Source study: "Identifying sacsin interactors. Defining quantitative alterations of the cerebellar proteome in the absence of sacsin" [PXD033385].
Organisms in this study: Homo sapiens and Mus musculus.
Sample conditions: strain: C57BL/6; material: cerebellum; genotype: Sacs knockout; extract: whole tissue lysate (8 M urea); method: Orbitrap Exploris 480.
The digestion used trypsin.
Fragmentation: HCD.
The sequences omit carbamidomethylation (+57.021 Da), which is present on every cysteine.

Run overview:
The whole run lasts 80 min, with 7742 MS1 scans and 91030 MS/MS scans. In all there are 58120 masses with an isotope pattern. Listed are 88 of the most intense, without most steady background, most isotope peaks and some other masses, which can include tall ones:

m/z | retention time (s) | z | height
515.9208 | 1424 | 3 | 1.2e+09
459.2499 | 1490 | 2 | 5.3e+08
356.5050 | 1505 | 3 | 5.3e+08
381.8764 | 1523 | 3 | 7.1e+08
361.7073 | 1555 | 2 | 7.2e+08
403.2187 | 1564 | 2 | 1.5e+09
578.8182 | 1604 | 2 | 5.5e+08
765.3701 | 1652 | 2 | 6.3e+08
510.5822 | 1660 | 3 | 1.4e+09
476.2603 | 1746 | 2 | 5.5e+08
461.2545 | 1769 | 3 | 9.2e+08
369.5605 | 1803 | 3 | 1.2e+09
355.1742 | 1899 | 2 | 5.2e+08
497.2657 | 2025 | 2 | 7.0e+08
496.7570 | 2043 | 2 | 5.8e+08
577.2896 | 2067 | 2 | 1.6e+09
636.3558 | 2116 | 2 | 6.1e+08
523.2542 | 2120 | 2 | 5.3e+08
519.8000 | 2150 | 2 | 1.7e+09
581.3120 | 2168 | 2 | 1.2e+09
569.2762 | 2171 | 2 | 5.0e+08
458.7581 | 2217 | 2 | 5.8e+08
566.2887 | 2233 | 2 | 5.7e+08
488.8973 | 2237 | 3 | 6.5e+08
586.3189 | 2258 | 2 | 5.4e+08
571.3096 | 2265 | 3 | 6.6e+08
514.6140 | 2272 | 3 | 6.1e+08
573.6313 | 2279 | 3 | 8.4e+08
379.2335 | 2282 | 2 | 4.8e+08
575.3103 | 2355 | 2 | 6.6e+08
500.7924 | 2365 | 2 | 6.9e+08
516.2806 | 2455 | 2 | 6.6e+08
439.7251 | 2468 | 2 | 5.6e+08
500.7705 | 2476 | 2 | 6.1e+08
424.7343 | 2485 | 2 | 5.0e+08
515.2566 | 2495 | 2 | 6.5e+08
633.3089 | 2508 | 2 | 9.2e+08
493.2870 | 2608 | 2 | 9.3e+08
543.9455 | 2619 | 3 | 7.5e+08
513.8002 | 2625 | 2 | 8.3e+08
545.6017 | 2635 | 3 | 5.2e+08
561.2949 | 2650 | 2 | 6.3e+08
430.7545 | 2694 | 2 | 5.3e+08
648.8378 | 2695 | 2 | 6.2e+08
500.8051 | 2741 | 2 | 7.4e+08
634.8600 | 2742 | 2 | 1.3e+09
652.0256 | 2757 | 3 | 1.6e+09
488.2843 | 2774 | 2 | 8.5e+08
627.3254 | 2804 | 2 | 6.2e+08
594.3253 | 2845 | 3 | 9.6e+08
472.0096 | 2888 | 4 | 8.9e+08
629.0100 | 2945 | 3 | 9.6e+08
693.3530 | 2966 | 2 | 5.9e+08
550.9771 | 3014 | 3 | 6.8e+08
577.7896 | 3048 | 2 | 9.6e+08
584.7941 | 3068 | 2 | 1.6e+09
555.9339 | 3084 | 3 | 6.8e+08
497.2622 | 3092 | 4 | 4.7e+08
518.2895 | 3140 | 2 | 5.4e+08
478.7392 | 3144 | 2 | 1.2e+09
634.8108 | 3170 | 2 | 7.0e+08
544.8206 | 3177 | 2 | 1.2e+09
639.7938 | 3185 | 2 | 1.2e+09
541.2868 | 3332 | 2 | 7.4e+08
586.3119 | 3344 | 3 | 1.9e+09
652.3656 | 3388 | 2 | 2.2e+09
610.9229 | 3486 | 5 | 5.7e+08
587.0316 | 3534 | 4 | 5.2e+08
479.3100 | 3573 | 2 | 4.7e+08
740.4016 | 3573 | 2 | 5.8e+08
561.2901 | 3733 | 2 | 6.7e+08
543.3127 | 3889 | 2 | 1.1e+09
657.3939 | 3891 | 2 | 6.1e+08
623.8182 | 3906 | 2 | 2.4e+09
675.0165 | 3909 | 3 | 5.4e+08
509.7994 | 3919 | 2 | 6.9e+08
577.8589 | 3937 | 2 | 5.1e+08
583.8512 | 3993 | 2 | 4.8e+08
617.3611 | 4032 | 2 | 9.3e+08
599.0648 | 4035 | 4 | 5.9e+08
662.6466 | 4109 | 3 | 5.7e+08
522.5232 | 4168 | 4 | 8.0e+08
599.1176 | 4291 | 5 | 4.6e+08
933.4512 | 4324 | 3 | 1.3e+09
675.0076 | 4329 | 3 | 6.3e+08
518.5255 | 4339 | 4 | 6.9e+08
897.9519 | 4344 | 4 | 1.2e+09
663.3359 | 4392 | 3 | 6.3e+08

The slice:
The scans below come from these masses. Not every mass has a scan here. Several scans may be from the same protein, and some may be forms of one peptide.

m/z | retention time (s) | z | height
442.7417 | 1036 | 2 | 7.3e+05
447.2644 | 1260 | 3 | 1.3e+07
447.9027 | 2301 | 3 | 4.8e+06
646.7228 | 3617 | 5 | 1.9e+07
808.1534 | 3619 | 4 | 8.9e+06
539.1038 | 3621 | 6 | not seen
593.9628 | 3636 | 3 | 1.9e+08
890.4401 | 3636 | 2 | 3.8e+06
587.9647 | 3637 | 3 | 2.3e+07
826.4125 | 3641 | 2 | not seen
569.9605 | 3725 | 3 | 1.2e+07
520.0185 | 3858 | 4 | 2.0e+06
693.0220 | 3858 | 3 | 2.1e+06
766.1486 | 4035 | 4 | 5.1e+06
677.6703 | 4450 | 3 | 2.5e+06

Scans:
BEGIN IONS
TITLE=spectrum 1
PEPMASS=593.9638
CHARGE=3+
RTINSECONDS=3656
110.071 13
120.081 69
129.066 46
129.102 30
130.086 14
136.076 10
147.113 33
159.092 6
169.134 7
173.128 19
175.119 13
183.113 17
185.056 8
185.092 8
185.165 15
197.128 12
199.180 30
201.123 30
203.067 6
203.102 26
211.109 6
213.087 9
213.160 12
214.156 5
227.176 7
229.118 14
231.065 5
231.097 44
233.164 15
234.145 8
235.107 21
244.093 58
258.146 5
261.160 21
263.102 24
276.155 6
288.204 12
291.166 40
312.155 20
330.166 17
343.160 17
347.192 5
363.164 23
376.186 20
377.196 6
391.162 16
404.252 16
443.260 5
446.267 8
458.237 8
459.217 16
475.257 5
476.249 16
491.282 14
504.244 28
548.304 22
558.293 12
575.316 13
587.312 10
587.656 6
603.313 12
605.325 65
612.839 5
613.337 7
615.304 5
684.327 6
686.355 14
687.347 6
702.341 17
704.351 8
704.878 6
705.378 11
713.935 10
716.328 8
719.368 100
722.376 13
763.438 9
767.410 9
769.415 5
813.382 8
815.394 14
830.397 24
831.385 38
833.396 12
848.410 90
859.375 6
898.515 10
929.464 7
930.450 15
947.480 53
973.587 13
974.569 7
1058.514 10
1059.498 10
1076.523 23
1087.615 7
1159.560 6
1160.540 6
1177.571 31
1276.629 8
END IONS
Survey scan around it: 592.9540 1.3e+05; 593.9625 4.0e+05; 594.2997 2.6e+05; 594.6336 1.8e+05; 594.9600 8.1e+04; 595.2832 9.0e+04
Assignment: GADFLVTEVENGGSLGSK, probability 99%
Fragment assignments: 120.081 is immonium F | 129.066 is b_2 | 129.102 is y_1-18 | 130.086 is y_1-17 | 147.113 is y_1 | 173.128 is internal VT-28 | 183.113 is internal VT-18 | 185.165 is internal LV-28 | 201.123 is internal VT | 203.102 is internal TE-28 | 211.109 is internal EV-18 | 213.087 is internal TE-18 | 213.160 is internal LV | 229.118 is internal EV | 231.097 is internal TE | 233.164 is internal FL-28 | 234.145 is y_2 | 235.107 is internal DF-28 | 244.093 is b_3 | 258.146 is internal GSL | 261.160 is internal FL | 263.102 is internal DF | 291.166 is y_3 | 312.155 is internal VTE-18 | 330.166 is internal VTE | 343.160 is internal VEN | 363.164 is a_4 | 376.186 is internal DFL | 391.162 is b_4 | 404.252 is y_4 | 475.257 is internal DFLV | 476.249 is a_5 | 491.282 is y_5 | 504.244 is b_5 | 548.304 is y_6 | 575.316 is a_6 | 587.312 is y_7-18 | 603.313 is b_6 | 605.325 is y_7 | 686.355 is b_7-18 | 702.341 is y_8-17 | 719.368 is y_8 | 815.394 is b_8-18 | 830.397 is y_9-18 | 831.385 is y_9-17 | 833.396 is b_8 | 848.410 is y_9 | 929.464 is y_10-18 | 930.450 is y_10-17 | 947.480 is y_10 | 1058.514 is y_11-18 | 1059.498 is y_11-17 | 1076.523 is y_11 | 1159.560 is y_12-18 | 1160.540 is y_12-17 | 1177.571 is y_12 | 1276.629 is y_13

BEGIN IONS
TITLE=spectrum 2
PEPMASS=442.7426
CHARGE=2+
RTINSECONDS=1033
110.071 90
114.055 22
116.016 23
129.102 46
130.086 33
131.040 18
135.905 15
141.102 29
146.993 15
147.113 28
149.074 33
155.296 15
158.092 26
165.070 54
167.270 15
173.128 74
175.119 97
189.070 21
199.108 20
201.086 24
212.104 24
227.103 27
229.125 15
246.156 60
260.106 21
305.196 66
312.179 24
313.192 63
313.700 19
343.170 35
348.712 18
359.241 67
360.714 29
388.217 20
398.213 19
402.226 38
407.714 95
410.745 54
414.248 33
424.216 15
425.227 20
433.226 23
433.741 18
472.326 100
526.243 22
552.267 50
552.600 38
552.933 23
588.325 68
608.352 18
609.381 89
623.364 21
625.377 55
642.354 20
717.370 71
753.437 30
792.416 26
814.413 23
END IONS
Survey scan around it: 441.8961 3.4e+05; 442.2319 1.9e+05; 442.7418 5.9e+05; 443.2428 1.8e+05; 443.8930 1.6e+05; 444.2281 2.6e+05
Assignment: MQH[Oxidation]LIAR, probability 90%
Fragment assignments: 110.071 is immonium H | 158.092 is y_1-17 | 175.119 is y_1 | 246.156 is y_2 | 260.106 is b_2 | 313.192 is y_5^2 | 359.241 is y_3 | 433.741 is parent-18^2 | 472.326 is y_4 | 526.243 is b_4 | 608.352 is y_5-17 | 625.377 is y_5 | 753.437 is y_6

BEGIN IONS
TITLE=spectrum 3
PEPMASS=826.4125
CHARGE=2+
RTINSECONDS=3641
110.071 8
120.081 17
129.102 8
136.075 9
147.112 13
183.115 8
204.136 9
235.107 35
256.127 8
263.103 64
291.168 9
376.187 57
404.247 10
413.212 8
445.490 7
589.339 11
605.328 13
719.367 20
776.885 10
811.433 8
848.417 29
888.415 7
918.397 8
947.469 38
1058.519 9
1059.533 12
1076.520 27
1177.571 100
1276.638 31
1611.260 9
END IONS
Against scan 1, the neutral mass is about 128.06 Da lighter. Recurring here: scan 1's y_4, y_7, y_8, y_9, y_10, y_11, y_12 and y_13. Moved by the same mass: scan 1's b_4 to 263.103 (b_2 here), b_5 to 376.187 (b_3 here).
Assignment: DFLVTEVENGGSLGSK, probability 99%
Fragment assignments: 120.081 is immonium F | 129.102 is y_1-18 | 147.112 is y_1 | 235.107 is a_2 | 263.103 is b_2 | 291.168 is y_3 | 376.187 is b_3 | 404.247 is y_4 | 605.328 is y_7 | 719.367 is y_8 | 848.417 is y_9 | 947.469 is y_10 | 1058.519 is y_11-18 | 1076.520 is y_11 | 1177.571 is y_12 | 1276.638 is y_13

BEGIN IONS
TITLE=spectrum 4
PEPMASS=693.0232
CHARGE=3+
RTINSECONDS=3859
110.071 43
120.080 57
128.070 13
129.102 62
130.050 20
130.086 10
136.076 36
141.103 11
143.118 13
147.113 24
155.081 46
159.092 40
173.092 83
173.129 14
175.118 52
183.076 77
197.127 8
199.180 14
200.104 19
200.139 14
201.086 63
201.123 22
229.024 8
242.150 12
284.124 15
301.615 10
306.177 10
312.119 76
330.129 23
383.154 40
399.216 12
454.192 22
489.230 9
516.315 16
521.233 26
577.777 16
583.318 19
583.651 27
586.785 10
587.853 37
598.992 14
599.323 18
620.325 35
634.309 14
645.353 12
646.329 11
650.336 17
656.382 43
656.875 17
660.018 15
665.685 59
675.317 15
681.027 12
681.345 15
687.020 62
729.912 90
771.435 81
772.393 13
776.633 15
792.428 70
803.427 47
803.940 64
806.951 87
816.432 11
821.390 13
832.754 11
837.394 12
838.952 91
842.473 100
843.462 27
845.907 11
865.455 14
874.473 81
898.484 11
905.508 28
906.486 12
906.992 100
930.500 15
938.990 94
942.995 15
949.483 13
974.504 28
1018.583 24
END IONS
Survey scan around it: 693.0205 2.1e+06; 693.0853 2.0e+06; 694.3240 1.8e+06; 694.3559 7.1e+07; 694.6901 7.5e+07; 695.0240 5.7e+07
Assignment: EAEAAM[Oxidation]FHRLLFEELVR, probability 99%
Fragment assignments: 110.071 is immonium H | 120.080 is immonium F | 173.092 is a_2 | 175.118 is y_1 | 183.076 is b_2-18 | 201.086 is b_2 | 312.119 is b_3-18 | 330.129 is b_3 | 383.154 is b_4-18 | 454.192 is b_5-18 | 516.315 is y_4 | 521.233 is b_9-18^2 | 577.777 is b_10-18^2 | 583.318 is y_14^3 | 583.651 is y_14^3 13C | 586.785 is b_10^2 | 587.853 is y_9^2 | 634.309 is b_11-18^2 | 645.353 is y_5 | 656.382 is y_10^2 | 687.020 is parent-18^3 | 729.912 is y_11^2 | 771.435 is y_12-64^2 | 792.428 is y_6 | 803.427 is y_12^2 | 806.951 is y_13-64^2 | 837.394 is b_14-17^2 | 838.952 is y_13^2 | 842.473 is y_14-64^2 | 845.907 is b_14^2 | 865.455 is y_14-18^2 | 874.473 is y_14^2 | 905.508 is y_7 | 906.992 is y_15-64^2 | 938.990 is y_15^2 | 974.504 is y_16^2 | 1018.583 is y_8

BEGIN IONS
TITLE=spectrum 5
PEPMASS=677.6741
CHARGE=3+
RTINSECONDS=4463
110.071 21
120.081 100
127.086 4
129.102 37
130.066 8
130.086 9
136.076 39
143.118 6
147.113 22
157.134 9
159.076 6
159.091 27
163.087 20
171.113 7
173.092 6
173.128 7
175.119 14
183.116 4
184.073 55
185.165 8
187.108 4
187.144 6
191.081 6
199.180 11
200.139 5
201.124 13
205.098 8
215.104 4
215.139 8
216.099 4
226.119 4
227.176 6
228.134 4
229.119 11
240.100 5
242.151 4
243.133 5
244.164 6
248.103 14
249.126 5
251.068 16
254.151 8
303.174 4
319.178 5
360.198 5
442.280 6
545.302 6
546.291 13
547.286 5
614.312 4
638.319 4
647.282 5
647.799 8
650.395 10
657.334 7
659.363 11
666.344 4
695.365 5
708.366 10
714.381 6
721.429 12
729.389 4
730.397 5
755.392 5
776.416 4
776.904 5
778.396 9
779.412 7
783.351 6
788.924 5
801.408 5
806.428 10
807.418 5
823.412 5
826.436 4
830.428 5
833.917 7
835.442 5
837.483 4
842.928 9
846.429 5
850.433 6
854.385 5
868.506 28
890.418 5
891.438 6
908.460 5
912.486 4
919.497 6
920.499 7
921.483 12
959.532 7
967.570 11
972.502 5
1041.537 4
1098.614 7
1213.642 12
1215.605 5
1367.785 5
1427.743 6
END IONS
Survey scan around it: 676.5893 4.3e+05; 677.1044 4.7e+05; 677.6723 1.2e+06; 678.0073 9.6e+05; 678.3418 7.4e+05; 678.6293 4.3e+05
Assignment: [Carbamyl]-FGVEQDVDMVFASFIRK, probability 85%
Fragment assignments: 120.081 is immonium F | 129.102 is y_1-18 | 130.086 is y_1-17 | 147.113 is y_1 | 163.087 is a_1 | 191.081 is b_1 | 200.139 is y_3-17^2 | 248.103 is b_2 | 319.178 is a_3 | 614.312 is y_16^3 | 650.395 is y_5 | 714.381 is y_12^2 | 721.429 is y_6 | 778.396 is y_13^2 | 833.917 is y_14-18^2 | 842.928 is y_14^2 | 868.506 is y_7 | 967.570 is y_8 | 1098.614 is y_9 | 1213.642 is y_10 | 1427.743 is y_12

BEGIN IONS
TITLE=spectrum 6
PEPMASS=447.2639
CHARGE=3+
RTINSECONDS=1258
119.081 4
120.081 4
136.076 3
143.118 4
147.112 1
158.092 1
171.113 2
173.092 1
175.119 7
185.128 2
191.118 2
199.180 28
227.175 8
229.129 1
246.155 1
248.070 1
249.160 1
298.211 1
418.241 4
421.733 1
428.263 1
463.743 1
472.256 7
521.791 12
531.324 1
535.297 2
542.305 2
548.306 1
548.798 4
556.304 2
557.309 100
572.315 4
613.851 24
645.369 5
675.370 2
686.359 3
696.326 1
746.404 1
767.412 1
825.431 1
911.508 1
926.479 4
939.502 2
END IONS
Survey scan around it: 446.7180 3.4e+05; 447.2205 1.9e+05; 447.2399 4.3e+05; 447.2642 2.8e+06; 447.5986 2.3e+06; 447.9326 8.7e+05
Assignment: IIAVTRNPQTAR, probability 99%
Fragment assignments: 143.118 is internal AV-28 | 158.092 is y_1-17 | 171.113 is internal AV | 173.092 is internal TA | 175.119 is y_1 | 185.128 is internal IA | 199.180 is a_2 | 227.175 is b_2 | 229.129 is y_2-17 | 246.155 is y_2 | 298.211 is b_3 | 421.733 is y_7^2 | 428.263 is internal AVTR | 463.743 is y_8-17^2 | 472.256 is y_8^2 | 521.791 is y_9^2 | 548.306 is y_10-18^2 | 548.798 is y_10-17^2 | 557.309 is y_10^2 | 572.315 is y_5 | 613.851 is y_11^2 | 686.359 is y_6 | 825.431 is y_7-17 | 926.479 is y_8-17

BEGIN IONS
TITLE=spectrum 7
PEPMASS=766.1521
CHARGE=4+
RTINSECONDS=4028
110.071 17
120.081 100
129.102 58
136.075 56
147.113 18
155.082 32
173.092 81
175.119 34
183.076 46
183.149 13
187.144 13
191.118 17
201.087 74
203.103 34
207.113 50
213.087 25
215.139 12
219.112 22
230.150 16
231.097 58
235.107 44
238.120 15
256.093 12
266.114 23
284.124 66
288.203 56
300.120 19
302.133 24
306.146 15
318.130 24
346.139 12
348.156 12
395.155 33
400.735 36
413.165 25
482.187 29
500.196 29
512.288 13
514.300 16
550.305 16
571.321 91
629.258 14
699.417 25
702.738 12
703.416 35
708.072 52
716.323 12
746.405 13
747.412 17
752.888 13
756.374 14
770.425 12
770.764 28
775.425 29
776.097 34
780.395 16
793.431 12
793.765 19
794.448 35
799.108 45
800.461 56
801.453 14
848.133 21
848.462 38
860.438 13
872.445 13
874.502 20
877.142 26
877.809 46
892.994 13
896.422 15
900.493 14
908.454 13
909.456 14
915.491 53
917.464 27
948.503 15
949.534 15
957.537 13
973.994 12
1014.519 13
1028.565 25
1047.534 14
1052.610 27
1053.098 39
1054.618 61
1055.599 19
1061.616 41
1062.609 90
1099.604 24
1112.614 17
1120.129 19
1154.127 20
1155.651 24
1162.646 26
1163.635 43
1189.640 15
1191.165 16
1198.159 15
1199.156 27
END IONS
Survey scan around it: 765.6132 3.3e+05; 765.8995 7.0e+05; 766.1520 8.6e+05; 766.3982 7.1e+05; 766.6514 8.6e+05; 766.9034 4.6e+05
Assignment: EATESFASDP[Oxidation]ILYRPVAVALDTKGPEIR, probability 50%; else EATESFASDPILYRP[Oxidation]VAVALDTKGPEIR, probability 15%
Fragment assignments (top candidate): 120.081 is immonium F | 136.075 is immonium Y | 155.082 is internal GP | 173.092 is a_2 | 175.119 is y_1 | 183.076 is b_2-18 | 191.118 is internal FA-28 | 201.087 is b_2 | 203.103 is internal TE-28 | 207.113 is internal SF-28 | 213.087 is internal TE-18 | 219.112 is internal FA | 230.150 is internal TK | 231.097 is internal TE | 235.107 is internal SF | 284.124 is b_3-18 | 288.203 is y_2 | 300.120 is internal TES-18 | 302.133 is b_3 | 306.146 is internal SFA | 318.130 is internal TES | 400.735 is y_7^2 | 413.165 is b_4-18 | 500.196 is b_5-18 | 514.300 is y_4 | 550.305 is y_10^2 | 571.321 is y_5 | 699.417 is y_6 | 776.097 is y_21^3 | 800.461 is y_7 | 877.809 is y_24^3 | 892.994 is y_16^2 | 915.491 is y_8 | 949.534 is y_17^2 | 1028.565 is y_9 | 1062.609 is y_19^2 | 1099.604 is y_10 | 1120.129 is y_20^2 | 1163.635 is y_21^2 | 1199.156 is y_22^2

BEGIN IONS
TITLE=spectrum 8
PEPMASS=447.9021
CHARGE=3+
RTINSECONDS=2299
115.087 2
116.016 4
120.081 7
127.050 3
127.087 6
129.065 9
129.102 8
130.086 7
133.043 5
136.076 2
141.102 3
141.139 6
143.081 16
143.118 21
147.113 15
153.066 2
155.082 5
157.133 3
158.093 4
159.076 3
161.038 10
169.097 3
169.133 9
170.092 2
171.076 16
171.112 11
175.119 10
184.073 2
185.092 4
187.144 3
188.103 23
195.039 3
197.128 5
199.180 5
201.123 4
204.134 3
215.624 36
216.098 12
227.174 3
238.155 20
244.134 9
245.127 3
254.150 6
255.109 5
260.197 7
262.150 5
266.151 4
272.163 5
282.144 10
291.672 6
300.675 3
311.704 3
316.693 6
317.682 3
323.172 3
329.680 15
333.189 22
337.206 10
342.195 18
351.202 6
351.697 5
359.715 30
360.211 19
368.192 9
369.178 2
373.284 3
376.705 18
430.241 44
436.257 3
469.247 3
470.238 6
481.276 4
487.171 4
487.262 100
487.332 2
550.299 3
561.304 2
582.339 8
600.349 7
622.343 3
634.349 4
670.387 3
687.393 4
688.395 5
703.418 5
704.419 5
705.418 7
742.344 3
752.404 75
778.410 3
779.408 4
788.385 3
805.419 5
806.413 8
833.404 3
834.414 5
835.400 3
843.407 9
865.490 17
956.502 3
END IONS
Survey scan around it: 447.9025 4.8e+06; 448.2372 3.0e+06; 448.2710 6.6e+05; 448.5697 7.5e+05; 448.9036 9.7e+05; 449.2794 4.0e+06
Assignment: NTGIICT[Dehydrated]IGPASR, probability 85%
Fragment assignments: 133.043 is immonium C(cam) | 158.093 is y_1-17 | 175.119 is y_1 | 188.103 is a_2 | 215.624 is y_4^2 | 216.098 is b_2 | 244.134 is y_5^2 | 245.127 is a_3 | 254.150 is internal T[Dehydrated]IG | 255.109 is b_3-18 | 262.150 is y_2 | 291.672 is y_6-18^2 | 300.675 is y_6^2 | 333.189 is y_3 | 342.195 is y_7^2 | 351.202 is internal T[Dehydrated]IGP | 368.192 is b_4-18 | 369.178 is b_4-17 | 430.241 is y_4 | 469.247 is y_5-18 | 470.238 is y_5-17 | 481.276 is b_5-18 | 487.262 is y_5 | 582.339 is y_6-18 | 600.349 is y_6 | 742.344 is b_7 | 843.407 is y_8 | 956.502 is y_9

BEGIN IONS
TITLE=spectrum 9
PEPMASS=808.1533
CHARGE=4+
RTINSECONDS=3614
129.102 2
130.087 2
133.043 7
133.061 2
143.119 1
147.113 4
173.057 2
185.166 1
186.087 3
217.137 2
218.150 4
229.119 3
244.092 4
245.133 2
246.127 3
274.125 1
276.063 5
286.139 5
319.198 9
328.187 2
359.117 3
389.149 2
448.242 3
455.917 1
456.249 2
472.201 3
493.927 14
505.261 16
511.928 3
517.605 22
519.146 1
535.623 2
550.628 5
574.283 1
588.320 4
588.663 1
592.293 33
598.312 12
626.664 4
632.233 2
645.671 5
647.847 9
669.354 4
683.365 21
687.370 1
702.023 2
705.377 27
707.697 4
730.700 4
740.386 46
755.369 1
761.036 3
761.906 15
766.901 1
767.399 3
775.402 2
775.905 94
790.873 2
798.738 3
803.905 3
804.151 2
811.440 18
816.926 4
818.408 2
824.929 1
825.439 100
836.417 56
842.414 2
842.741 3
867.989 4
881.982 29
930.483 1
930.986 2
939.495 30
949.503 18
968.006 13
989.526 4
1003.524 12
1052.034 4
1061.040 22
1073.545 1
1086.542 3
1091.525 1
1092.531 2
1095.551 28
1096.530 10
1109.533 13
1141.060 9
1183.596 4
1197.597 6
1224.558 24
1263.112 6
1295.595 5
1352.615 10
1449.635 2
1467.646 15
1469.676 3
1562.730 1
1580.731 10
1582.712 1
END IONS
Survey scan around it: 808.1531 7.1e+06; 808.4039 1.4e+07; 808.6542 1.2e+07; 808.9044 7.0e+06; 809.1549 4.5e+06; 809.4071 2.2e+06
Assignment: KPRPTRAEGSDVANAVLDGADCIMLSGETAK, probability 99%
Fragment assignments: 129.102 is y_1-18 | 130.087 is y_1-17 | 133.043 is immonium C(cam) | 147.113 is y_1 | 173.057 is internal DG | 186.087 is internal AN | 217.137 is internal IM-28 | 218.150 is y_2 | 229.119 is internal LD | 244.092 is internal DGA | 245.133 is internal IM | 276.063 is internal DC | 286.139 is internal DVA | 319.198 is y_3 | 328.187 is internal VLD | 359.117 is internal DGAD | 389.149 is internal DCI | 448.242 is y_4 | 455.917 is b_13^3 | 456.249 is b_13^3 13C | 493.927 is b_14^3 | 505.261 is y_5 | 517.605 is b_15^3 | 550.628 is b_16^3 | 574.283 is y_6-18 | 588.320 is b_17^3 | 592.293 is y_6 | 598.312 is b_11^2 | 626.664 is b_18^3 | 645.671 is b_19^3 | 647.847 is b_12^2 | 669.354 is b_20^3 | 683.365 is b_13^2 | 687.370 is y_7-18 | 705.377 is y_7 | 707.697 is b_21^3 | 740.386 is b_14^2 | 761.036 is b_22^3 | 766.901 is b_15-18^2 | 767.399 is b_15-17^2 | 775.905 is b_15^2 | 790.873 is y_15^2 | 798.738 is b_23^3 | 816.926 is b_16-17^2 | 818.408 is y_8-18 | 825.439 is b_16^2 | 836.417 is y_8 | 842.414 is b_24^3 | 842.741 is b_24^3 13C | 881.982 is b_17^2 | 930.483 is b_18-18^2 | 930.986 is b_18-17^2 | 939.495 is b_18^2 | 949.503 is y_9 | 968.006 is b_19^2 | 1003.524 is b_20^2 | 1052.034 is b_21-18^2 | 1061.040 is b_21^2 | 1091.525 is y_10-18 | 1092.531 is y_10-18 13C | 1109.533 is y_10 | 1141.060 is b_22^2 | 1197.597 is b_23^2 | 1224.558 is y_11 | 1263.112 is b_24^2 | 1295.595 is y_12 | 1352.615 is y_13 | 1449.635 is y_14-18 | 1467.646 is y_14 | 1562.730 is y_15-18 | 1580.731 is y_15

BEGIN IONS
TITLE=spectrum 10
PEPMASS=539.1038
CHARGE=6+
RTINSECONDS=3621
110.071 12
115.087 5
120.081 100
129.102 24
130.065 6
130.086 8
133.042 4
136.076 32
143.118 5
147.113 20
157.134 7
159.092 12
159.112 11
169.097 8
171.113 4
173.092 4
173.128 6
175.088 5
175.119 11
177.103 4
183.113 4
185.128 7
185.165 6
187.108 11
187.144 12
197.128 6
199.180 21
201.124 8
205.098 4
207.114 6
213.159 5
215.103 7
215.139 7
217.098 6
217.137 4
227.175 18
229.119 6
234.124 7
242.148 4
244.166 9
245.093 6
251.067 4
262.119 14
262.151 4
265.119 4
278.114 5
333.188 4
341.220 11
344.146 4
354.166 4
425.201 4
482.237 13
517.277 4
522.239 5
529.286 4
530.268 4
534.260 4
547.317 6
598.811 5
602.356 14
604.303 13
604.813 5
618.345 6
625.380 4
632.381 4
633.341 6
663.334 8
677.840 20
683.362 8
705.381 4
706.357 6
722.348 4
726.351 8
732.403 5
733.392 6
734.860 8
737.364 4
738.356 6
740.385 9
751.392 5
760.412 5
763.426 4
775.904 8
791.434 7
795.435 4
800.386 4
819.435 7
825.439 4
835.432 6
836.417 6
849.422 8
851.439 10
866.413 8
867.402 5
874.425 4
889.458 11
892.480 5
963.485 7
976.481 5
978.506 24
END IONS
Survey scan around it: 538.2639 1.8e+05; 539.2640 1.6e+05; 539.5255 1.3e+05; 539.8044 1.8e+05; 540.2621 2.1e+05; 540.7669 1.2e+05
Same neutral mass as scan 9, in a different charge state and at about the same time. The peaks in common include scan 9's b_13^2, b_14^2, b_15^2, b_16^2, y_1, y_7 and y_8.
Assignment: KPRPTRAEGSDVANAVLDGADCIMLSGETAK, probability 60%
Fragment assignments: 129.102 is y_1-18 | 130.086 is y_1-17 | 133.042 is immonium C(cam) | 147.113 is y_1 | 201.124 is y_2-17 | 683.362 is b_13^2 | 705.381 is y_7 | 740.385 is b_14^2 | 775.904 is b_15^2 | 825.439 is b_16^2 | 836.417 is y_8 | 867.402 is y_17-17^2

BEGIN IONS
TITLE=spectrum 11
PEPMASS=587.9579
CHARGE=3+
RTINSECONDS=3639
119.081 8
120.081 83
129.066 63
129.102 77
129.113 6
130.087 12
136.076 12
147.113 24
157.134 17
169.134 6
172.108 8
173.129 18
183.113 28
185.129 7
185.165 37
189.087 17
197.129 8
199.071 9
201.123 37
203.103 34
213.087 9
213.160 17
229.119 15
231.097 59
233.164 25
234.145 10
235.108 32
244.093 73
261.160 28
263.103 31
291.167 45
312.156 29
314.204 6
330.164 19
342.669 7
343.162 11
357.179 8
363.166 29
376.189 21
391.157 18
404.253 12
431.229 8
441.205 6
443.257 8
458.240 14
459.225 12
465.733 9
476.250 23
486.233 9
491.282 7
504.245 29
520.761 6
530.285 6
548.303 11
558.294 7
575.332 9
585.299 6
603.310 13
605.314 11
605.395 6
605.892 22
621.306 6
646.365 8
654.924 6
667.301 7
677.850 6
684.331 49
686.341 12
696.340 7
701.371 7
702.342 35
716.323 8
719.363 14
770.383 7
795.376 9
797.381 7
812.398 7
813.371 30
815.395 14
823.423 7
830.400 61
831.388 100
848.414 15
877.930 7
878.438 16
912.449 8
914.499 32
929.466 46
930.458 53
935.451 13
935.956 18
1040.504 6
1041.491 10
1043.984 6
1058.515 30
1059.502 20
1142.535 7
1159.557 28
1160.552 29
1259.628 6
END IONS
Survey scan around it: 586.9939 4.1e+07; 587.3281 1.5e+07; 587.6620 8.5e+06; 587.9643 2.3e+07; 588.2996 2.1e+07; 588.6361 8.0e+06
Assignment: no confident match

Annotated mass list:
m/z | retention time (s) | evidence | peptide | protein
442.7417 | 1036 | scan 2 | MQH[Oxidation]LIAR | Pkm
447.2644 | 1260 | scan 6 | IIAVTRNPQTAR | Pkm
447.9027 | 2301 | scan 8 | NTGIICT[Dehydrated]IGPASR | Pkm
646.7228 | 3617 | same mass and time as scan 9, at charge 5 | KPRPTRAEGSDVANAVLDGADCIMLSGETAK | Pkm
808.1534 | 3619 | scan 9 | KPRPTRAEGSDVANAVLDGADCIMLSGETAK | Pkm
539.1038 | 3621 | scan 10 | KPRPTRAEGSDVANAVLDGADCIMLSGETAK (uncertain) | Pkm, if the peptide is right
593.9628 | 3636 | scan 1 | GADFLVTEVENGGSLGSK | Pkm
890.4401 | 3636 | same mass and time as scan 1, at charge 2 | GADFLVTEVENGGSLGSK | Pkm
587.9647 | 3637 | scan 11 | not assigned | -
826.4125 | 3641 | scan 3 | DFLVTEVENGGSLGSK | Pkm
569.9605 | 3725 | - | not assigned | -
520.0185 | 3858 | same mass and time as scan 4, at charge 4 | EAEAAM[Oxidation]FHRLLFEELVR | a variant or close relative of Pkm
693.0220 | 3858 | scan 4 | EAEAAM[Oxidation]FHRLLFEELVR | a variant or close relative of Pkm
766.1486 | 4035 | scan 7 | EATESFASDP[Oxidation]ILYRPVAVALDTKGPEIR (uncertain) | Pkm, if the peptide is right
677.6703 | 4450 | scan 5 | [Carbamyl]-FGVEQDVDMVFASFIRK | Pkm

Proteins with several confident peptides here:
- Scans 1, 2, 3, 4, 5, 6, 8 and 9: 8 peptides of Pyruvate kinase PKM (Pkm, P52480) or of its close relatives. Scans 7 and 10 may belong here too.